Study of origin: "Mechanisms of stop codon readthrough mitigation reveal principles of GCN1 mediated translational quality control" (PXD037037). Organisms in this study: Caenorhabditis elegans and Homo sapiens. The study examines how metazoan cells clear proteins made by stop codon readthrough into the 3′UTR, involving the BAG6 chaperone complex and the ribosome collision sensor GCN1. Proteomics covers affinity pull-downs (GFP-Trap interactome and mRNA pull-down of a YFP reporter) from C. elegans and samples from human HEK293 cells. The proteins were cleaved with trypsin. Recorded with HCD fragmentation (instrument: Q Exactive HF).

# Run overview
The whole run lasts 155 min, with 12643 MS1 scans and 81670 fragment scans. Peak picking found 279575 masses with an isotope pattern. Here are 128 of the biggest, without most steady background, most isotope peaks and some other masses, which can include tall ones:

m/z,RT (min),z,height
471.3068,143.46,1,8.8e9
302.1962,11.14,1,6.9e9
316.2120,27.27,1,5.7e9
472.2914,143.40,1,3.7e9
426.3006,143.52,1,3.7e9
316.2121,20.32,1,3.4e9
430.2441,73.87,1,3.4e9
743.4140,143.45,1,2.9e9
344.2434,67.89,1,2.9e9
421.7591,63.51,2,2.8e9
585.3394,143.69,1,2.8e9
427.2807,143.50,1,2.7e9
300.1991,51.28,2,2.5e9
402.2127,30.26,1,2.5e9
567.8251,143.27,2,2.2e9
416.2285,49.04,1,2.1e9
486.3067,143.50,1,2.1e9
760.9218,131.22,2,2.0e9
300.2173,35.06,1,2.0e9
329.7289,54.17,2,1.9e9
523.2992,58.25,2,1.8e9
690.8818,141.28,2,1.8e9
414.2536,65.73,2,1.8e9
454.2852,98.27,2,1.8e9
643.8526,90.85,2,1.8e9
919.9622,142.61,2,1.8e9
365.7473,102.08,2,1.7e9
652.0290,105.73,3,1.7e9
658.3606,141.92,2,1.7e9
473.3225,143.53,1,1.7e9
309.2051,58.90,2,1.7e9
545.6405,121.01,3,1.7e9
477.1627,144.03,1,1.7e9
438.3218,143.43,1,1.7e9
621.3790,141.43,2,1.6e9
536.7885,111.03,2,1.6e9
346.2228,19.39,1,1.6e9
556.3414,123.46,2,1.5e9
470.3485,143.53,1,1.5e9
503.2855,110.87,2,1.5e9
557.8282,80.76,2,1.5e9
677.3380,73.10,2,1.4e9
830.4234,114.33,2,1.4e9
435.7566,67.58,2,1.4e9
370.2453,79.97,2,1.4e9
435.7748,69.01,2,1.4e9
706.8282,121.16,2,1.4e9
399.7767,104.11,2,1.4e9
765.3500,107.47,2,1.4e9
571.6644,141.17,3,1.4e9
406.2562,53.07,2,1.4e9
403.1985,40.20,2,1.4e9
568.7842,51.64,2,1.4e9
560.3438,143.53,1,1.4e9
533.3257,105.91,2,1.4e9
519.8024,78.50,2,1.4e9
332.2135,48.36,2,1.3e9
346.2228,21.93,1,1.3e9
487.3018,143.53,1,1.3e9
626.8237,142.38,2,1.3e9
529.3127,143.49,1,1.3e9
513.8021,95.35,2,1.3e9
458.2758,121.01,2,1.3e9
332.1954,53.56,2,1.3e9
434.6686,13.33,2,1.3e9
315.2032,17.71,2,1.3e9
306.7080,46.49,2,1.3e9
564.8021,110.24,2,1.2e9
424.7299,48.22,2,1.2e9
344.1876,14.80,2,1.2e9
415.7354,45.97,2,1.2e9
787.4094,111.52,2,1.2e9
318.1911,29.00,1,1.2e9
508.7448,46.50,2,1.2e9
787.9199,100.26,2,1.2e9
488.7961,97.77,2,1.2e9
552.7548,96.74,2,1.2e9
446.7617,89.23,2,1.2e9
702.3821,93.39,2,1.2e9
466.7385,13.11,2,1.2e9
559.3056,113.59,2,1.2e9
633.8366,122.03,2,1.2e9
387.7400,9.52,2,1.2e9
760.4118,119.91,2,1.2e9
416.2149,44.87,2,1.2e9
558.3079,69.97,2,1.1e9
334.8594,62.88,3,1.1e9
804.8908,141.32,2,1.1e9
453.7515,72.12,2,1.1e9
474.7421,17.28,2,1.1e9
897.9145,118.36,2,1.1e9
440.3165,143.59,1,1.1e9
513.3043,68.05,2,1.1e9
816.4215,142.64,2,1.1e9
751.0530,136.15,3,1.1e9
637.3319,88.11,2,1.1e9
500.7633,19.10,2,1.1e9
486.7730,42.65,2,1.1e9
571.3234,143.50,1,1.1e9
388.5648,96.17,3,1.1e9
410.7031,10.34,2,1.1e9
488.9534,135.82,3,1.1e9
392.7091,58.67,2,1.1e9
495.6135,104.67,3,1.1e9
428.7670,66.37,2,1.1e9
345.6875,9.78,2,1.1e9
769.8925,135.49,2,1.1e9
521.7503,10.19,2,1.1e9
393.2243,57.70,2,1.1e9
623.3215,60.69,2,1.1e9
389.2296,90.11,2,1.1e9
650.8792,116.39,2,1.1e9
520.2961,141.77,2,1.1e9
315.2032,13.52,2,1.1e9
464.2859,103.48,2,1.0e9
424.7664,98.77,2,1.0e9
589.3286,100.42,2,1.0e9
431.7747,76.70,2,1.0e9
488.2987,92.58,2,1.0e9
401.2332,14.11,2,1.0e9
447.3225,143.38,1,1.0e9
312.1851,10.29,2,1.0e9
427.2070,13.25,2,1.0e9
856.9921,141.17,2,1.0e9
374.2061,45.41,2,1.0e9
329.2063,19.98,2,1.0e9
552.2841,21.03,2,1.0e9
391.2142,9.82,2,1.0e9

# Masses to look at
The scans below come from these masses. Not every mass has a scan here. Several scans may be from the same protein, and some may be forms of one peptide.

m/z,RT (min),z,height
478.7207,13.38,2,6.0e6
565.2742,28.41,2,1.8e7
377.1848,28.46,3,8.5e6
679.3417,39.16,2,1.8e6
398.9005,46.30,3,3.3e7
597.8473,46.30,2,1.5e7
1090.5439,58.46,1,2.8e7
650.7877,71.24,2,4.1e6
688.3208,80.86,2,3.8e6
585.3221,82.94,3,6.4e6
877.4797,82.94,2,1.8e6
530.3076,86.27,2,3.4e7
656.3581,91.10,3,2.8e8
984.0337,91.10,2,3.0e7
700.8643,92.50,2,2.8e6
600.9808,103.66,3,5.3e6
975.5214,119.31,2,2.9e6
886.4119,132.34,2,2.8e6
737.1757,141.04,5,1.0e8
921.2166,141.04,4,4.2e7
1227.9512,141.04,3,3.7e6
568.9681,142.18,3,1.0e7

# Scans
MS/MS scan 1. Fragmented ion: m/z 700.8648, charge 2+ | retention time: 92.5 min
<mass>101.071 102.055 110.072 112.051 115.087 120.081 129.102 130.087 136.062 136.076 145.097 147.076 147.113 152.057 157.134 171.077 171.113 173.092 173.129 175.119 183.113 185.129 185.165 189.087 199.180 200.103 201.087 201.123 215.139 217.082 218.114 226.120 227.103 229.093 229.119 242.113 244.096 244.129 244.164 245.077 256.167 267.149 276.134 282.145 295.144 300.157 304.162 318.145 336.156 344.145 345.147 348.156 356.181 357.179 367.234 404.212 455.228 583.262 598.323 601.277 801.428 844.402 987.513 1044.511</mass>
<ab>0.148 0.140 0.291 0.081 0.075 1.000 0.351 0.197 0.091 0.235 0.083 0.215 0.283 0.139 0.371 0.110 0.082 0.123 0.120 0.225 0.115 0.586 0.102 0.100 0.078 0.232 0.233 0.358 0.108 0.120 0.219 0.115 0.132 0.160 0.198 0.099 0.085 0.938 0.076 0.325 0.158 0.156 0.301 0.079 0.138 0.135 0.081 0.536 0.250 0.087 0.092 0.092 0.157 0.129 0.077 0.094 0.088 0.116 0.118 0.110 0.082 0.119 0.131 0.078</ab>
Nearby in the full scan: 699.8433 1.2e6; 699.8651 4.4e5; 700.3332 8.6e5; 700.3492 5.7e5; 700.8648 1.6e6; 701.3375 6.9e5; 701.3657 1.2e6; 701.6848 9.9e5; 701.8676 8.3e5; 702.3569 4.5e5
Putative IDs:
  LAATSLAFGHSTPQ - 60%
Source protein: Probable voltage-dependent anion-selective channel (vdac-1, Q21752), if the peptide is right
Ions assigned:
imm. F 120.08
y2 244.13
b2 185.13
a2 157.13
int(AFG) 276.13
imm. H 110.07
y1 147.08
b3 256.17
imm. Q 101.07
y2-NH3 227.10
y8 844.40
y2-H2O 226.12
y10 1044.51

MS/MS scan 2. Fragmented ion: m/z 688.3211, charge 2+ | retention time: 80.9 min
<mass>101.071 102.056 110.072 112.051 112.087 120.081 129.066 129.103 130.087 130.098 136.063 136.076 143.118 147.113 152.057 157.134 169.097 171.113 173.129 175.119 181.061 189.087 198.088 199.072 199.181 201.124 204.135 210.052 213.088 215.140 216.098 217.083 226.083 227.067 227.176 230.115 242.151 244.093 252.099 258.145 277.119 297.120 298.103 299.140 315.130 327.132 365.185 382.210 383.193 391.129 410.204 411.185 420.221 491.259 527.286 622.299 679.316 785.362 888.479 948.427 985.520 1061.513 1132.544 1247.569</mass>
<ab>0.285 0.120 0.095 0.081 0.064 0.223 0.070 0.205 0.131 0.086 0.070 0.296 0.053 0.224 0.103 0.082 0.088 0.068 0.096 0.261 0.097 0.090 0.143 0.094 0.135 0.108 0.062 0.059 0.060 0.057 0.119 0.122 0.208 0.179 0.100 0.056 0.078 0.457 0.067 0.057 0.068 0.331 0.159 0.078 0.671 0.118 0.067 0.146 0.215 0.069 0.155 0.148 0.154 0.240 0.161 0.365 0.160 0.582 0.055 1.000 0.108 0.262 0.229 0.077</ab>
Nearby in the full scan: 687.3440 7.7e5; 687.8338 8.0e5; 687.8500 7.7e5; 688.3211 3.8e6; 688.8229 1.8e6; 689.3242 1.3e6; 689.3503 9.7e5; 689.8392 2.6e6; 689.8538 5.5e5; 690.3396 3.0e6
Putative IDs:
  QDAIYYMAGTSR - 99%
Source protein: Endoplasmin homolog (enpl-1, Q22235)
Ions assigned:
y8 948.43
b3 315.13
y7 785.36
b2 244.09
y6 622.30
b3-H2O 297.12
imm. Y 136.08
a1 101.07
y9 1061.51
y1 175.12
y5 491.26
y10 1132.54
b2-H2O 226.08
b2-NH3 227.07
p-H2O^2 679.32
b3-NH3 298.10
b4-H2O 410.20
y4 420.22
b4-NH3 411.19
a2 216.10
int(YY) 327.13
int(TS) 189.09
int(YY-CO) 299.14
y11 1247.57
int(AG) 129.07
imm. R-NH3 112.09
int(AGT) 230.12

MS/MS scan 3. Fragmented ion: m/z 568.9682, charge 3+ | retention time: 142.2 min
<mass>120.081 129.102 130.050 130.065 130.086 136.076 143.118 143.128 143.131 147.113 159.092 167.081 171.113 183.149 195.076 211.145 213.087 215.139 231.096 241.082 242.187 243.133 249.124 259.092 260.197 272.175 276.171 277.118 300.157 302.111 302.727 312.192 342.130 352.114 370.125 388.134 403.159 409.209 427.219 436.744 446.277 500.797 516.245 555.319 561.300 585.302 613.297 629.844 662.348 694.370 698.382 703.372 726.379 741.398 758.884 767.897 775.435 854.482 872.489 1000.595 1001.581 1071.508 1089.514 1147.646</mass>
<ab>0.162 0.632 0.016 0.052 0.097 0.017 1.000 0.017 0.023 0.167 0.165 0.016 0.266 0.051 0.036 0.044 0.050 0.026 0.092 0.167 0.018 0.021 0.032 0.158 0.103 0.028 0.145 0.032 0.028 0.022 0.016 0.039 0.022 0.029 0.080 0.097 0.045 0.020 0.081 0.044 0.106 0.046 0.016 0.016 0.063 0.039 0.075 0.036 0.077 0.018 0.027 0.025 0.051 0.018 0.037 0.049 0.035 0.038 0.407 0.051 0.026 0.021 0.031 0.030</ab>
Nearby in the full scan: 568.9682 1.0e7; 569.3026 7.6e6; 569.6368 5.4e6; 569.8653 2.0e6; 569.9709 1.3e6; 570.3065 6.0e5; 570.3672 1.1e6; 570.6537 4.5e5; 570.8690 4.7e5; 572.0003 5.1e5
Putative IDs:
  GLEEEFKPLTDWLK - 99%
Source protein: Endoplasmin homolog (enpl-1, Q22235)
Ions assigned:
a2 143.12
y1-H2O 129.10
y7 872.49
b2 171.11
y1 147.11
int(EE-H2O) 241.08
imm. W 159.09
imm. F 120.08
int(EE) 259.09
int(FK) 276.17
y3 446.28
y2 260.20
int(EEE) 388.13
y1-NH3 130.09
int(EE-CO) 231.10
int(PLTD) 427.22
int(EEE-H2O) 370.13
y5 662.35
int(PLTDW) 613.30
y4 561.30
int(PLTDWL) 726.38
int(PL-CO) 183.15
y8 1000.60
y12^2 767.90
y8^2 500.80
int(TDW) 403.16
int(PL) 211.15
y7^2 436.74
int(PLT) 312.19
y7-H2O 854.48
y12-H2O^2 758.88
y10-H2O^2 629.84
y6 775.44
int(EF-CO) 249.12
int(EF) 277.12
y9 1147.65
b3 300.16
int(LT) 215.14
y11^2 703.37
int(DW) 302.11
int(LE) 243.13
y11-H2O^2 694.37
y2-H2O 242.19
int(LTDW) 516.25

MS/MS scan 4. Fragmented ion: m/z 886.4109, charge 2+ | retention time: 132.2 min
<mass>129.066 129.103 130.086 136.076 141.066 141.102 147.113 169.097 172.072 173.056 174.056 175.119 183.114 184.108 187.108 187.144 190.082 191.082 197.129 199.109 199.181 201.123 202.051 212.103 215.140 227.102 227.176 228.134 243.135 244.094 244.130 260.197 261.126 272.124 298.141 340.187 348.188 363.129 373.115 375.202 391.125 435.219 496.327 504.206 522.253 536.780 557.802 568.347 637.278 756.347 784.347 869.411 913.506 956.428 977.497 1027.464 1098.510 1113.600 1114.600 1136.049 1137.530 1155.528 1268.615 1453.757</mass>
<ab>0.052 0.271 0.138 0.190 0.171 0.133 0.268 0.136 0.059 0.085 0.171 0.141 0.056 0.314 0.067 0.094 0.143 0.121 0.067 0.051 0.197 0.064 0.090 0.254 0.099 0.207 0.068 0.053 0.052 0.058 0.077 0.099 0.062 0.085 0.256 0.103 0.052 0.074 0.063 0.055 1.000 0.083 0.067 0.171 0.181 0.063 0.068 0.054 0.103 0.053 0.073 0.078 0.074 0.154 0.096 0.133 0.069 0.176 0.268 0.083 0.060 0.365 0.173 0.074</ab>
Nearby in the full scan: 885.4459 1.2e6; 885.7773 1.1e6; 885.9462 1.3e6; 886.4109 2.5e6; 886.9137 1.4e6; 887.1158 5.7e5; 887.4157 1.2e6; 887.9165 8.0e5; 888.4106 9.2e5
Putative IDs:
  DGW(+31.99)LIGAAATFDSSSNK - 90%
Source protein: Probable voltage-dependent anion-selective channel (vdac-1, Q21752)
Ions assigned:
b3 391.13
y12 1155.53
y1-H2O 129.10
y1 147.11
y5 522.25
y13 1268.62
b4 504.21
y9 956.43
y1-NH3 130.09
y10 1027.46
y6 637.28
b2 173.06
y4 435.22
b9-H2O 869.41
y2-NH3 244.13
a3 363.13
y7 784.35
y11 1098.51
b3-H2O 373.12
y12-H2O 1137.53
y3 348.19

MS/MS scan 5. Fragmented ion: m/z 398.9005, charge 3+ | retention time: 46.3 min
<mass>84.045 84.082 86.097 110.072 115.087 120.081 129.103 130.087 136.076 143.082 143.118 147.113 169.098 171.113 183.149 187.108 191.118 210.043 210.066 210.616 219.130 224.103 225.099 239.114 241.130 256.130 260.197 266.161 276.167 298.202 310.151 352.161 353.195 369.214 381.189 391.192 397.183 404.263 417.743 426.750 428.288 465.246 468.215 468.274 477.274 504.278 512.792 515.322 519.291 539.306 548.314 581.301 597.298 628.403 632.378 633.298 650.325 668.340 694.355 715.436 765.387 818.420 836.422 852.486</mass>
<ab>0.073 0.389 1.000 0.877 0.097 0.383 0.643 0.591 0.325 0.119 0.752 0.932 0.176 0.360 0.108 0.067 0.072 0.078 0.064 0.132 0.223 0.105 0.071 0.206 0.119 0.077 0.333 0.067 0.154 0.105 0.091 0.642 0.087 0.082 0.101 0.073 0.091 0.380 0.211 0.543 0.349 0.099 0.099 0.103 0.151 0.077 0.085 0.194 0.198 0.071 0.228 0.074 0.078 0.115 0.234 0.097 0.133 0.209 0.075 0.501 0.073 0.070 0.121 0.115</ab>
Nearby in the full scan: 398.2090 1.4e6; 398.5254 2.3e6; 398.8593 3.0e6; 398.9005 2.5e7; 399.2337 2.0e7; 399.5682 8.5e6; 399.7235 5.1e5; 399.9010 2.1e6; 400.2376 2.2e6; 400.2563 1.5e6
Putative IDs:
  VAATHSLSPALK - 99%
Source protein: Probable voltage-dependent anion-selective channel (vdac-1, Q21752)
Ions assigned:
imm. L/I 86.10
y1 147.11
imm. H 110.07
a2 143.12
y1-H2O 129.10
y1-NH3 130.09
y8^2 426.75
y7 715.44
imm. K-NH3 84.08
b2 171.11
y4 428.29
y2 260.20
y11^2 548.31
y8-H2O^2 417.74
int(TH) 239.11
y5 515.32
int(PA) 169.10
y9^2 477.27
int(AA) 143.08
y8 852.49
y6 628.40
y9-H2O^2 468.27
int(AATH) 381.19
int(AA-CO) 115.09
int(ATHS) 397.18
int(ATH) 310.15
y10^2 512.79
int(LSPA) 369.21
y10-NH3^2 504.28
int(SPA) 256.13
int(HS) 225.10
y11-H2O^2 539.31

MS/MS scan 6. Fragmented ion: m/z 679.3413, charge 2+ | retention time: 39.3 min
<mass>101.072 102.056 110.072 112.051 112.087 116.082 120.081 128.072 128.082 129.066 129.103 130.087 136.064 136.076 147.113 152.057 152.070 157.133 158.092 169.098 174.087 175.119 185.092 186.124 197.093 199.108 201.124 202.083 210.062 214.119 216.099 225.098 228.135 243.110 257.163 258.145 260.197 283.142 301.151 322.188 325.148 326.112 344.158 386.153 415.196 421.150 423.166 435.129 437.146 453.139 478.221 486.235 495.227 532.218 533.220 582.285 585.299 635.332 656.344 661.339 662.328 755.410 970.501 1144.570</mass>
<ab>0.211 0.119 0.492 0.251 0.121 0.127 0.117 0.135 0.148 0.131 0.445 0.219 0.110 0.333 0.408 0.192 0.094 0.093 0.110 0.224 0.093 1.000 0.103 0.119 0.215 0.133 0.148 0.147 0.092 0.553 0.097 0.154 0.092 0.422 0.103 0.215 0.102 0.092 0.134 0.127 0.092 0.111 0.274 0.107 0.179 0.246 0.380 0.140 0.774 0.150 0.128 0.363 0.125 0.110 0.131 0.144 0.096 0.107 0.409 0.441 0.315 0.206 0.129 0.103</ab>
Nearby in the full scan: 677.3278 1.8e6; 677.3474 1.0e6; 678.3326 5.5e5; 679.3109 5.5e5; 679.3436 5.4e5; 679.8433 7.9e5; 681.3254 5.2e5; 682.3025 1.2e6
Putative IDs:
  VNSSSQVAVAATHS - 99%
Source protein: Probable voltage-dependent anion-selective channel (vdac-1, Q21752)
Ions assigned:
b2 214.12
imm. H 110.07
y2 243.11
y7 656.34
y5 486.24
y3 344.16
b2-NH3 197.09
imm. Q 101.07
y8 755.41
y4 415.20
y2-H2O 225.10
b3 301.15
y10 970.50
a2 186.12
y12 1144.57
y6 585.30
b3-H2O 283.14

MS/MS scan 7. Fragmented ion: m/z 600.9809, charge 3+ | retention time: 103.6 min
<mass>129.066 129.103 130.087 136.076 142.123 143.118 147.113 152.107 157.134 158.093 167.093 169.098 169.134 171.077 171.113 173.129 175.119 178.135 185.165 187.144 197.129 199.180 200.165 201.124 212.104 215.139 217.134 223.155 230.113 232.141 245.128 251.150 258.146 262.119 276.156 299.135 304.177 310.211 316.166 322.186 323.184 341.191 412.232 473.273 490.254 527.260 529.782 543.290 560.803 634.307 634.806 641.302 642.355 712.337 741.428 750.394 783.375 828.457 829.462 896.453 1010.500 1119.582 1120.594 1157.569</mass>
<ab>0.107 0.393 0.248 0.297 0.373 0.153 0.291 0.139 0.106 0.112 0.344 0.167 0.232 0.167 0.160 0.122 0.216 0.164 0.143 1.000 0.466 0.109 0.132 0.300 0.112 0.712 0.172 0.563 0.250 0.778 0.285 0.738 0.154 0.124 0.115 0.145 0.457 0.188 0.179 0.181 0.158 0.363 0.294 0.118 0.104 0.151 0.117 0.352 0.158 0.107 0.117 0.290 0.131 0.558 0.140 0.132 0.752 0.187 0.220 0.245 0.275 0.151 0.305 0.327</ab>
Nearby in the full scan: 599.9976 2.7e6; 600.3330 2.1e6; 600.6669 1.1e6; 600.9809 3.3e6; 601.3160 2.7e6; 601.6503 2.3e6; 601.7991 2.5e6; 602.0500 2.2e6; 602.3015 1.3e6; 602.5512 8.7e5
Putative IDs:
  LTLSTQFNLAANDAH(+57.02)K - 90%
Source protein: Probable voltage-dependent anion-selective channel (vdac-1, Q21752)
Ions assigned:
a2 187.14
y7 783.38
b2 215.14
y6 712.34
b2-H2O 197.13
y1-H2O 129.10
y2 341.19
y10 1157.57
y3 412.23
y1 147.11
y5 641.30
y9 1010.50
y1-NH3 130.09
y8 896.45
b3-H2O 310.21
y2-H2O 323.18
y4 527.26
y11-NH3^2 634.81
y11-H2O^2 634.31

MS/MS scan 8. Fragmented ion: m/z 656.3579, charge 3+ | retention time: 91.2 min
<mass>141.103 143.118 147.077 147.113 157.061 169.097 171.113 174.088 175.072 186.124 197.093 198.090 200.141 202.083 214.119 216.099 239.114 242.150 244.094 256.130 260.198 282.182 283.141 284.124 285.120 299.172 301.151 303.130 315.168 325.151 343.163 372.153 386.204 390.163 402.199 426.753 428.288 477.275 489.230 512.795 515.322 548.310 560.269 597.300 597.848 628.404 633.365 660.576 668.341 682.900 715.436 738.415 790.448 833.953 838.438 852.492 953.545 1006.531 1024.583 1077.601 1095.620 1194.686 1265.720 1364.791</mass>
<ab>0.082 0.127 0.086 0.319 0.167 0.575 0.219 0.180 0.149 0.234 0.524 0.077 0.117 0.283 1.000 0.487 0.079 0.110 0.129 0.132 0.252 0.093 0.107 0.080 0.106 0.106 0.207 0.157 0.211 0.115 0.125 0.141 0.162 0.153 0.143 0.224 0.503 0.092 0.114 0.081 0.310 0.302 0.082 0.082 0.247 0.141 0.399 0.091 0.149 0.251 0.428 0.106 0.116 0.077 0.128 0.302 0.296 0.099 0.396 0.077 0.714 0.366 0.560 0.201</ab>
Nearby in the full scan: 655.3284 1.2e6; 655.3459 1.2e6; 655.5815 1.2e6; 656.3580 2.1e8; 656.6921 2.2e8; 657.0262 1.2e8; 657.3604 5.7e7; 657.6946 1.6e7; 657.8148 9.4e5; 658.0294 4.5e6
Compared with scan 6, the neutral mass is about 609.38 Da heavier. The peaks in common include scan 6's b2 and b3. Moved by the same mass: that scan's y2 to 852.49 (y8 here), y3 to 953.55 (y9 here), y4 to 1024.58 (y10 here), y5 to 1095.62 (y11 here), y6 to 1194.69 (y12 here).
Putative IDs:
  VNSSSQVAVAATHSLSPALK - 99%
Source protein: Probable voltage-dependent anion-selective channel (vdac-1, Q21752)
Ions assigned:
b2 214.12
y11 1095.62
int(PA) 169.10
y13 1265.72
b2-NH3 197.09
y4 428.29
int(SQ) 216.10
y7 715.44
y13^2 633.37
y10 1024.58
y12 1194.69
y1 147.11
y5 515.32
y11^2 548.31
y8 852.49
y9 953.55
int(NS) 202.08
y2 260.20
y14^2 682.90
y12^2 597.85
a2 186.12
y8^2 426.75
int(VA) 171.11
int(SQV) 315.17
b3 301.15
y14 1364.79
int(NS-CO) 174.09
int(SS-H2O) 157.06
int(SQVA) 386.20
int(SSQ) 303.13
int(SSSQ) 390.16
int(SS) 175.07
int(SSQV) 402.20
y6 628.40
int(SPA) 256.13
int(VA-CO) 143.12
y16^2 790.45
int(AVA) 242.15
b3-H2O 283.14
int(SSQ-H2O) 285.12
y15-NH3^2 738.42
int(QVA) 299.17
int(PAL) 282.18
y9^2 477.28
int(SS-CO) 147.08
int(PA-CO) 141.10
y10^2 512.80
b3-NH3 284.12
int(TH) 239.11
y11-H2O 1077.60

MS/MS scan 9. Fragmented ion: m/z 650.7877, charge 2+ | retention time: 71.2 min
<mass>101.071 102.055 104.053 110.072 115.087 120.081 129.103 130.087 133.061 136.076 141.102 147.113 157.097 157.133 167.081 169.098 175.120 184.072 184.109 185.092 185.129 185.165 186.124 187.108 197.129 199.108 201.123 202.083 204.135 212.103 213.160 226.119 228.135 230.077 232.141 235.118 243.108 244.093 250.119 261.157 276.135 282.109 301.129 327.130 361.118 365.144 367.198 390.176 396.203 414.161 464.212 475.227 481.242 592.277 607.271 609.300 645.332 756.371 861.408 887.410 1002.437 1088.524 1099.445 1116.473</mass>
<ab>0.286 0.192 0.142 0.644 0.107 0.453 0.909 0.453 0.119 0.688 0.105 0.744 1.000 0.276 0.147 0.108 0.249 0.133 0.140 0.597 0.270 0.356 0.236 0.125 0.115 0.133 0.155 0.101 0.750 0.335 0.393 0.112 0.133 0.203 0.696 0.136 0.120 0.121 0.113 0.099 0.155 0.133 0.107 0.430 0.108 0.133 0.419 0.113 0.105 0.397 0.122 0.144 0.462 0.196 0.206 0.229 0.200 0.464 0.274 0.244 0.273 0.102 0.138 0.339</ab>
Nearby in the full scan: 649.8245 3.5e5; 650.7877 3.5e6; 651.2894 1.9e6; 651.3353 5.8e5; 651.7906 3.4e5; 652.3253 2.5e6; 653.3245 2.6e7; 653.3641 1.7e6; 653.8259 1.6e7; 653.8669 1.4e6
Putative IDs:
  SPNDMFQNYGK - 99%
Source protein: Endoplasmin homolog (enpl-1, Q22235)
Ions assigned:
a2 157.10
y1-H2O 129.10
y2 204.14
y1 147.11
imm. Y 136.08
b2 185.09
y6 756.37
y4 481.24
imm. F 120.08
y1-NH3 130.09
int(PND) 327.13
y3 367.20
b4 414.16
y9 1116.47
int(PN) 212.10
imm. Q 101.07
y8 1002.44
y7 887.41
y2-H2O 186.12
y5 609.30
y10^2 607.27
int(ND) 230.08
y5-NH3 592.28
int(FQ) 276.14
b2-H2O 167.08
imm. M 104.05
int(PN-CO) 184.11
y9-NH3 1099.45
b3-NH3 282.11
y2-NH3 187.11
y4-NH3 464.21
int(QN) 243.11
int(FQN) 390.18
int(NDM) 361.12
int(ND-CO) 202.08

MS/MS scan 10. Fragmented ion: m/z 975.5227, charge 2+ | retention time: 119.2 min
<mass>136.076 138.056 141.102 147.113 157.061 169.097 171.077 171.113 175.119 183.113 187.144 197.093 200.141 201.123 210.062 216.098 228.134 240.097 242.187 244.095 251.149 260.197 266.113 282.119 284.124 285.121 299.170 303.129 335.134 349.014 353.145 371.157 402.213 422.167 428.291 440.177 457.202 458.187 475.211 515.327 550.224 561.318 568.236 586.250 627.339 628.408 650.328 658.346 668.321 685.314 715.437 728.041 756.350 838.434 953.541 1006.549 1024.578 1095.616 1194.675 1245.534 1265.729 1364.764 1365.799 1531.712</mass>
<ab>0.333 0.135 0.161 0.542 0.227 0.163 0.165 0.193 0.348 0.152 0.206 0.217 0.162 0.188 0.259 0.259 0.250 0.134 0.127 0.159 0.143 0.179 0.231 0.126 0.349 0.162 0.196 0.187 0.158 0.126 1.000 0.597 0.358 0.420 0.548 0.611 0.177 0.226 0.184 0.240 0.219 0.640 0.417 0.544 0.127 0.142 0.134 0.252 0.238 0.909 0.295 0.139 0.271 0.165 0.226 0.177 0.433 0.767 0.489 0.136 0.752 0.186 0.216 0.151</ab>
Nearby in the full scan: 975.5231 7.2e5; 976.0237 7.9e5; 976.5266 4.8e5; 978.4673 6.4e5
Against scan 8, the neutral mass is about 17.02 Da lighter. The peaks in common include that scan's y5, y6, y7, y9, y10, y11, y12 and y13. Moved by the same mass: that scan's b2 to 197.09, b3 to 284.12.
Putative IDs:
  VN(-17.03)SSSQVAVAATHSLSPALK - 75%
Source protein: Probable voltage-dependent anion-selective channel (vdac-1, Q21752), if the peptide is right
Ions assigned:
b4-H2O 353.15
b7 685.31
y11 1095.62
y13 1265.73
b5-H2O 440.18
b4 371.16
y4 428.29
b6 586.25
y1 147.11
y12 1194.68
y10 1024.58
b6-H2O 568.24
b3 284.12
y7 715.44
b8 756.35
int(SQ) 216.10
int(QV) 228.13
y5 515.33
b3-H2O 266.11
y9 953.54
b5 458.19
b2 197.09
int(QVA) 299.17
int(VA) 171.11
int(SL) 201.12
int(SSQ) 303.13
y2 260.20
a2 169.10
int(QV-CO) 200.14
int(SSQ-H2O) 285.12
int(SL-H2O) 183.11
y6 628.41
y2-H2O 242.19

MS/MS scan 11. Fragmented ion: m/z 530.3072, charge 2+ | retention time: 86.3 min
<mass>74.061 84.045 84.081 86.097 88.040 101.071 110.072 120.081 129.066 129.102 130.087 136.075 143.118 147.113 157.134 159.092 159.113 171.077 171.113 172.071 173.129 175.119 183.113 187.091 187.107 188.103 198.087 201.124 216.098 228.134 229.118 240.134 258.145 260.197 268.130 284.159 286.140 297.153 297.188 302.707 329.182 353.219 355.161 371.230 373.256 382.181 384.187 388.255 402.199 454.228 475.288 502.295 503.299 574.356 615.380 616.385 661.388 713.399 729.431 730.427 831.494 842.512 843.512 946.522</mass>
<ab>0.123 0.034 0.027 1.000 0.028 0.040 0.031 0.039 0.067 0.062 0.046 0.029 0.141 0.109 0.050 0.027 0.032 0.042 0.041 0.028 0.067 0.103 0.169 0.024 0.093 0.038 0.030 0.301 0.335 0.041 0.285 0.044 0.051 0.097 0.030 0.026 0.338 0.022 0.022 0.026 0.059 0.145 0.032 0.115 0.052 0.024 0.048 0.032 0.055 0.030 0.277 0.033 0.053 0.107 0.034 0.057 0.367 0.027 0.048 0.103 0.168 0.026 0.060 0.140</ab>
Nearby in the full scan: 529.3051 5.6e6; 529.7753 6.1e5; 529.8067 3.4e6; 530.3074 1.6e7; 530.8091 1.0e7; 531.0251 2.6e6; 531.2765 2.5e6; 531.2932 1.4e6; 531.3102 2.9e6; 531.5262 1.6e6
Putative IDs:
  LDGLSVSQIK - 99%
Source protein: Endoplasmin homolog (enpl-1, Q22235)
Ions assigned:
imm. L/I 86.10
y6 661.39
b3 286.14
int(SQ) 216.10
a2 201.12
b2 229.12
y4 475.29
y8 831.49
int(GL-CO) 143.12
y9 946.52
y3-NH3 371.23
y1 147.11
y5 574.36
y2 260.20
int(SV) 187.11
y1-H2O 129.10
int(SQI) 329.18
int(SVSQ) 402.20
a3 258.15
y1-NH3 130.09
int(GL) 171.11
imm. Q 101.07
int(SQ-CO) 188.10
imm. Q-NH3 84.05
y3 388.26
int(SV-CO) 159.11
b3-H2O 268.13
int(SQ-H2O) 198.09
imm. D 88.04
imm. K-NH3 84.08

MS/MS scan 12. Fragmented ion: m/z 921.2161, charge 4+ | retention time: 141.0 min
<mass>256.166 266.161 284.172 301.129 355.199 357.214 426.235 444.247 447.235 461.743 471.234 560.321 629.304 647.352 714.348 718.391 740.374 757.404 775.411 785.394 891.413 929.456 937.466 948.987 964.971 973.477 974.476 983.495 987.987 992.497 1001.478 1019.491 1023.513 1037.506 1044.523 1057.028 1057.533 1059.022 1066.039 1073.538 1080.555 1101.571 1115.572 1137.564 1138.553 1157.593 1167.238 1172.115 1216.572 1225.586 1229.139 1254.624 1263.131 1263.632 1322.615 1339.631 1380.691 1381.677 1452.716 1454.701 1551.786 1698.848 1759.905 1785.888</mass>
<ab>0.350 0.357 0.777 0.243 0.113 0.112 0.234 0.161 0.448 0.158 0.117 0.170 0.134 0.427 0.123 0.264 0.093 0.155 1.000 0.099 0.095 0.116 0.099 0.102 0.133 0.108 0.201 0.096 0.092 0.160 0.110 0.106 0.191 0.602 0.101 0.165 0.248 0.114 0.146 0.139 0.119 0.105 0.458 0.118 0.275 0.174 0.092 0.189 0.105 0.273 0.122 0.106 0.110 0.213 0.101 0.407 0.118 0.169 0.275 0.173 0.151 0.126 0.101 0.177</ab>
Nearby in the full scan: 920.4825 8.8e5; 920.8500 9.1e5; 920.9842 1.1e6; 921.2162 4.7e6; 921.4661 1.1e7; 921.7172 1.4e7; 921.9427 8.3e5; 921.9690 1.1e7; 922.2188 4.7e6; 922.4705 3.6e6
Putative IDs:
  LAATSLAFGHSTPQYTLHSFVINSTDFGASLYHK - 99%
Source protein: Probable voltage-dependent anion-selective channel (vdac-1, Q21752)
Ions assigned:
y7 775.41
y2 284.17
y9 1037.51
b21^2 1115.57
y3 447.24
y5 647.35
y12 1339.63
y2-H2O 266.16
b3 256.17
y10 1138.55
y13 1452.72
y11 1225.59
y6 718.39
b20-H2O^2 13C 1057.53
int(YH) 301.13
b5-H2O 426.24
y22^2 13C 1263.63
b22^2 1172.12
y16 1785.89
b12 1157.59
y4 560.32
b20-H2O^2 1057.03
b5 444.25
b19^2 992.50
y8^2 461.74
y7-H2O 757.40
y14 1551.79
b20^2 1066.04
y15 1698.85
b23^2 1229.14
b26^2 1380.69
int(HSFV) 471.23
b4 357.21
y22^2 1263.13
y9-H2O 1019.49
b18^2 948.99
y12-NH3 1322.62
b17 1759.91
b19-H2O^2 983.50
int(PQYTLH) 740.37

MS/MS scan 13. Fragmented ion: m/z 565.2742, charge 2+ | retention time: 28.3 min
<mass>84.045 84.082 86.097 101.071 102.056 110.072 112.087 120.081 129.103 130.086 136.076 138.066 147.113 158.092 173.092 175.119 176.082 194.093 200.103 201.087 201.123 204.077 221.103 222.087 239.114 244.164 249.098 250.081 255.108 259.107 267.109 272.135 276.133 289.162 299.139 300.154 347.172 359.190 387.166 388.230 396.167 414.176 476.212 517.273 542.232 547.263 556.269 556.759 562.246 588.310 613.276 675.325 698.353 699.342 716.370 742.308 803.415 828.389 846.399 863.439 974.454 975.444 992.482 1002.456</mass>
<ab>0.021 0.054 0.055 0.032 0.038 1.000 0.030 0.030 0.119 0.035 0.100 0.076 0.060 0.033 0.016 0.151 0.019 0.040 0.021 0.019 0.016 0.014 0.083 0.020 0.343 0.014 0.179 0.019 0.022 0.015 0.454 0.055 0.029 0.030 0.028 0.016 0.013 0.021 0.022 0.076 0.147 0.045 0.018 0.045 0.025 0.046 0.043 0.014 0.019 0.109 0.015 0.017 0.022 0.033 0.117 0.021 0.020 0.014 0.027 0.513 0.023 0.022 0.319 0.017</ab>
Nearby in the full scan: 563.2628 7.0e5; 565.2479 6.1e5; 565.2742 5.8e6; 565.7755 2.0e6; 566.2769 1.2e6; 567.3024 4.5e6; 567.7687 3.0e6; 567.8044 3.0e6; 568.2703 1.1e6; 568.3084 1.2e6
Putative IDs:
  HEFQAEVNR - 99%
Source protein: Endoplasmin homolog (enpl-1, Q22235)
Ions assigned:
imm. H 110.07
y7 863.44
b2 267.11
a2 239.11
y8 992.48
b2-H2O 249.10
y1 175.12
b3-H2O 396.17
y6 716.37
y5 588.31
y3 388.23
y2-NH3 272.14
b3 414.18
y4 517.27
p-H2O^2 556.27
imm. E 102.06
y1-NH3 158.09
y6-NH3 699.34
imm. Q 101.07
imm. F 120.08
y2 289.16
imm. R-NH3 112.09
int(FQ) 276.13
b4 542.23
y6-H2O 698.35
y8-NH3 975.44
int(QA) 200.10
imm. E-H2O 84.05
int(AE) 201.09
int(EFQA) 476.21
int(AEV) 300.15
int(AE-CO) 173.09
b5 613.28
p-NH3^2 556.76
int(FQA) 347.17

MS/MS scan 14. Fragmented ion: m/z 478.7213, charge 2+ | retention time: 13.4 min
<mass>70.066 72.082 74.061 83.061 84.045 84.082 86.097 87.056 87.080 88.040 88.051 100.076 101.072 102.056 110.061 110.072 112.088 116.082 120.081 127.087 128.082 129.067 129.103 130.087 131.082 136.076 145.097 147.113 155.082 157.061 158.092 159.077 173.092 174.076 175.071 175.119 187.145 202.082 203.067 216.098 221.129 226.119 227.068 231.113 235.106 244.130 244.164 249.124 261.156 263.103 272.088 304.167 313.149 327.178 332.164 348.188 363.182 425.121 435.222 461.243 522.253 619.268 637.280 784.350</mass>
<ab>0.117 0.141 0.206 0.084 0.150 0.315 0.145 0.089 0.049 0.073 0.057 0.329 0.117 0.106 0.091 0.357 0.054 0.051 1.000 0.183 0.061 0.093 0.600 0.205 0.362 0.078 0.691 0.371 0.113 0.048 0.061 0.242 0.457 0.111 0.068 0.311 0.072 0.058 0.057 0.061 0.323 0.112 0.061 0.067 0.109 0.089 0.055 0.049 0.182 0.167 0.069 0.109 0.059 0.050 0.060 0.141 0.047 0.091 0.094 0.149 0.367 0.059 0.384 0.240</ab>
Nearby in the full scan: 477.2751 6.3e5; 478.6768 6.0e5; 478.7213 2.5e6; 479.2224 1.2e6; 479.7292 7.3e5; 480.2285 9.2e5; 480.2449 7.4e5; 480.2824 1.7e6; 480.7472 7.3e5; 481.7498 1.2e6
Compared with scan 4, this peptide measures about 815.38 Da lighter. Recurring here: that scan's y1, y3, y4, y5, y6 and y7.
Putative IDs:
  ATFDSSSNK - 99%
Source protein: Probable voltage-dependent anion-selective channel (vdac-1, Q21752)
Ions assigned:
imm. F 120.08
a2 145.10
y1-H2O 129.10
b2 173.09
y6 637.28
y1 147.11
y5 522.25
int(TF-CO) 221.13
imm. K-NH3 84.08
y7 784.35
imm. T 74.06
y1-NH3 130.09
y2 261.16
int(FD) 263.10
y3 348.19
b2-H2O 155.08
int(FD-CO) 235.11
y4 435.22
y2-NH3 244.13
imm. N 87.06
imm. D 88.04
int(SS) 175.07
int(TF-H2O) 231.11
y6-H2O 619.27
int(SN) 202.08
int(DS) 203.07
int(TF) 249.12
int(SS-H2O) 157.06

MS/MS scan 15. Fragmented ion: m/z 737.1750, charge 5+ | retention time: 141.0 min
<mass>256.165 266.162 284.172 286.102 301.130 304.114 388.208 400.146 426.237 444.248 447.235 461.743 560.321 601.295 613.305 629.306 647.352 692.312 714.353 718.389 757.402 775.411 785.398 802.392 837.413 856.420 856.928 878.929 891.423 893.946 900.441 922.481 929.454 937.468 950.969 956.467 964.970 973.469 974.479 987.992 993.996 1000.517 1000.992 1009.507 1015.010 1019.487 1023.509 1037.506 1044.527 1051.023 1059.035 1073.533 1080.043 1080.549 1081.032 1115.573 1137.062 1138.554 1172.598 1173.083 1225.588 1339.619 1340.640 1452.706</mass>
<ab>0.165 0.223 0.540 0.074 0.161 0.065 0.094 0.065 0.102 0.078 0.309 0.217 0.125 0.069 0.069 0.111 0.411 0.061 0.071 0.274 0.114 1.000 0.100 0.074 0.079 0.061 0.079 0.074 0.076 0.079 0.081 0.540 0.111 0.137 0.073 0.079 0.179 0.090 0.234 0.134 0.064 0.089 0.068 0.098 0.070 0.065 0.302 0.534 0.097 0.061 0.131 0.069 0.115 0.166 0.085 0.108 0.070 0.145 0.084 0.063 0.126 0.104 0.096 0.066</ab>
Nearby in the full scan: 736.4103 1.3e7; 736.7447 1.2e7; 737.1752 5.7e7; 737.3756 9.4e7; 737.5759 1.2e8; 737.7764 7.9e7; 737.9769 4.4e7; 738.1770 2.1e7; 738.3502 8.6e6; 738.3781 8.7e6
The same neutral mass as scan 12, in a different charge state and at about the same time. The peaks in common include scan 12's y6, y7, y8^2, y9, y10, y11, y12 and y13.
Putative IDs:
  LAATSLAFGHSTPQYTLHSFVINSTDFGASLYHK - 90%
Source protein: Probable voltage-dependent anion-selective channel (vdac-1, Q21752)
Ions assigned:
y7 775.41
y8 922.48
y2 284.17
y9 1037.51
y5 647.35
y3 447.24
y6 718.39
y2-H2O 266.16
y8^2 461.74
b3 256.17
int(YH) 301.13
y10 1138.55
y11 1225.59
y4 560.32
y7-H2O 757.40
b21^2 1115.57
y12 1339.62
b5-H2O 426.24
y18-H2O^2 1009.51
y7^2 388.21
b5 444.25
int(STD-H2O) 286.10
y11^2 613.31
y13 1452.71
y9-H2O 1019.49
int(STD) 304.11

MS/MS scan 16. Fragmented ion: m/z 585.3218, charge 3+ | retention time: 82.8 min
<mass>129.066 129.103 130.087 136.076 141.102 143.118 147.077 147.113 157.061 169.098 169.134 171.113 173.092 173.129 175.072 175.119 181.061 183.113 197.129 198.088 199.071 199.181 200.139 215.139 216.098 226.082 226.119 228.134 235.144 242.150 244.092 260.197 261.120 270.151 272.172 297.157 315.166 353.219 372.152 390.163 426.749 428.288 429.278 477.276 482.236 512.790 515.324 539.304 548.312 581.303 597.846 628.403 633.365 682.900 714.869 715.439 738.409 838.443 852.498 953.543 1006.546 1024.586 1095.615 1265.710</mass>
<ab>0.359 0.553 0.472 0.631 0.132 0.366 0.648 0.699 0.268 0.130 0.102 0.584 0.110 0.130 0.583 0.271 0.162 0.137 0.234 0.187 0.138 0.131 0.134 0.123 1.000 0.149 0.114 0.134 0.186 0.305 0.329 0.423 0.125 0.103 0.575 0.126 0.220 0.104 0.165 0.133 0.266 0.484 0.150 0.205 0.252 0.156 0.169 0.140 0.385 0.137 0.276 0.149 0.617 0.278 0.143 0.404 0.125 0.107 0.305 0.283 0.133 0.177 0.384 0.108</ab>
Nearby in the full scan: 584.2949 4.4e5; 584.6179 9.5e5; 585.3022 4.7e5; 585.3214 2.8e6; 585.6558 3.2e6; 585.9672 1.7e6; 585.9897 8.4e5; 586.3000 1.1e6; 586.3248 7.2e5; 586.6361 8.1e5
Compared with scan 8, the neutral mass is about 213.11 Da lighter. Shared peaks include that scan's y9^2, y10, y10^2, y11, y11^2, y12^2, y13^2 and y14^2.
Putative IDs:
  SSSQVAVAATHSLSPALK - 99%
Source protein: Probable voltage-dependent anion-selective channel (vdac-1, Q21752)
Ions assigned:
int(SQ) 216.10
y1 147.11
a2 147.08
y13^2 633.37
int(VA) 171.11
b2 175.07
y1-H2O 129.10
y4 428.29
y1-NH3 130.09
y2 260.20
y7 715.44
y11^2 548.31
y11 1095.62
int(VA-CO) 143.12
b3-H2O 244.09
int(AVA) 242.15
y8 852.50
y9 953.54
y14^2 682.90
y12^2 597.85
b2-H2O 157.06
y8^2 426.75
int(SQV) 315.17
y9^2 477.28
int(SQ-H2O) 198.09
y10 1024.59
y5 515.32
b4-H2O 372.15
y10^2 512.79
y6 628.40
y11-H2O^2 539.30
int(QV) 228.13
int(QV-CO) 200.14
b4 390.16
int(PA-CO) 141.10
int(PA) 169.10
int(SQV-H2O) 297.16
y15-NH3^2 738.41
int(AT) 173.09

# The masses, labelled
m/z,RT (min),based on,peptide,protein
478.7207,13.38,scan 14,ATFDSSSNK,vdac-1
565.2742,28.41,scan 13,HEFQAEVNR,enpl-1
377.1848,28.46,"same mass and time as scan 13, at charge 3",HEFQAEVNR,enpl-1
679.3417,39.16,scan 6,VNSSSQVAVAATHS,vdac-1
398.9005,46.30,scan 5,VAATHSLSPALK,vdac-1
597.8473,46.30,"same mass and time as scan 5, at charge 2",VAATHSLSPALK,vdac-1
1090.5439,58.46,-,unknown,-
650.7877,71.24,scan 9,SPNDMFQNYGK,enpl-1
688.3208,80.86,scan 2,QDAIYYMAGTSR,enpl-1
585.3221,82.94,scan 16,SSSQVAVAATHSLSPALK,vdac-1
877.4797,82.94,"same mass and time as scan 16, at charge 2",SSSQVAVAATHSLSPALK,vdac-1
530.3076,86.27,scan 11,LDGLSVSQIK,enpl-1
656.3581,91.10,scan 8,VNSSSQVAVAATHSLSPALK,vdac-1
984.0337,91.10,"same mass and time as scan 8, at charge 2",VNSSSQVAVAATHSLSPALK,vdac-1
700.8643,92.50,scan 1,LAATSLAFGHSTPQ (uncertain),"vdac-1, if the peptide is right"
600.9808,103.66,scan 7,LTLSTQFNLAANDAH(+57.02)K,vdac-1
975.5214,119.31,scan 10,VN(-17.03)SSSQVAVAATHSLSPALK (uncertain),"vdac-1, if the peptide is right"
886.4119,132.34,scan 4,DGW(+31.99)LIGAAATFDSSSNK,vdac-1
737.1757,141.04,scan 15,LAATSLAFGHSTPQYTLHSFVINSTDFGASLYHK,vdac-1
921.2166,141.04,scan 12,LAATSLAFGHSTPQYTLHSFVINSTDFGASLYHK,vdac-1
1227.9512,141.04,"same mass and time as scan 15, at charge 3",LAATSLAFGHSTPQYTLHSFVINSTDFGASLYHK,vdac-1
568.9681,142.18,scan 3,GLEEEFKPLTDWLK,enpl-1

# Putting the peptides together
- Scans 2, 3, 9, 11 and 13: 5 peptides of Endoplasmin homolog (enpl-1, Q22235). These scans cover residues 46-55, 64-72, 372-382, 512-523 and 587-600 of its 760 residues.
- Scans 4, 5, 6, 7, 8, 12, 14, 15 and 16: 8 peptides of Probable voltage-dependent anion-selective channel (vdac-1, Q21752). These scans cover residues 147-197 and 237-272 of its 283 residues. Scans 1 and 10 may belong here too.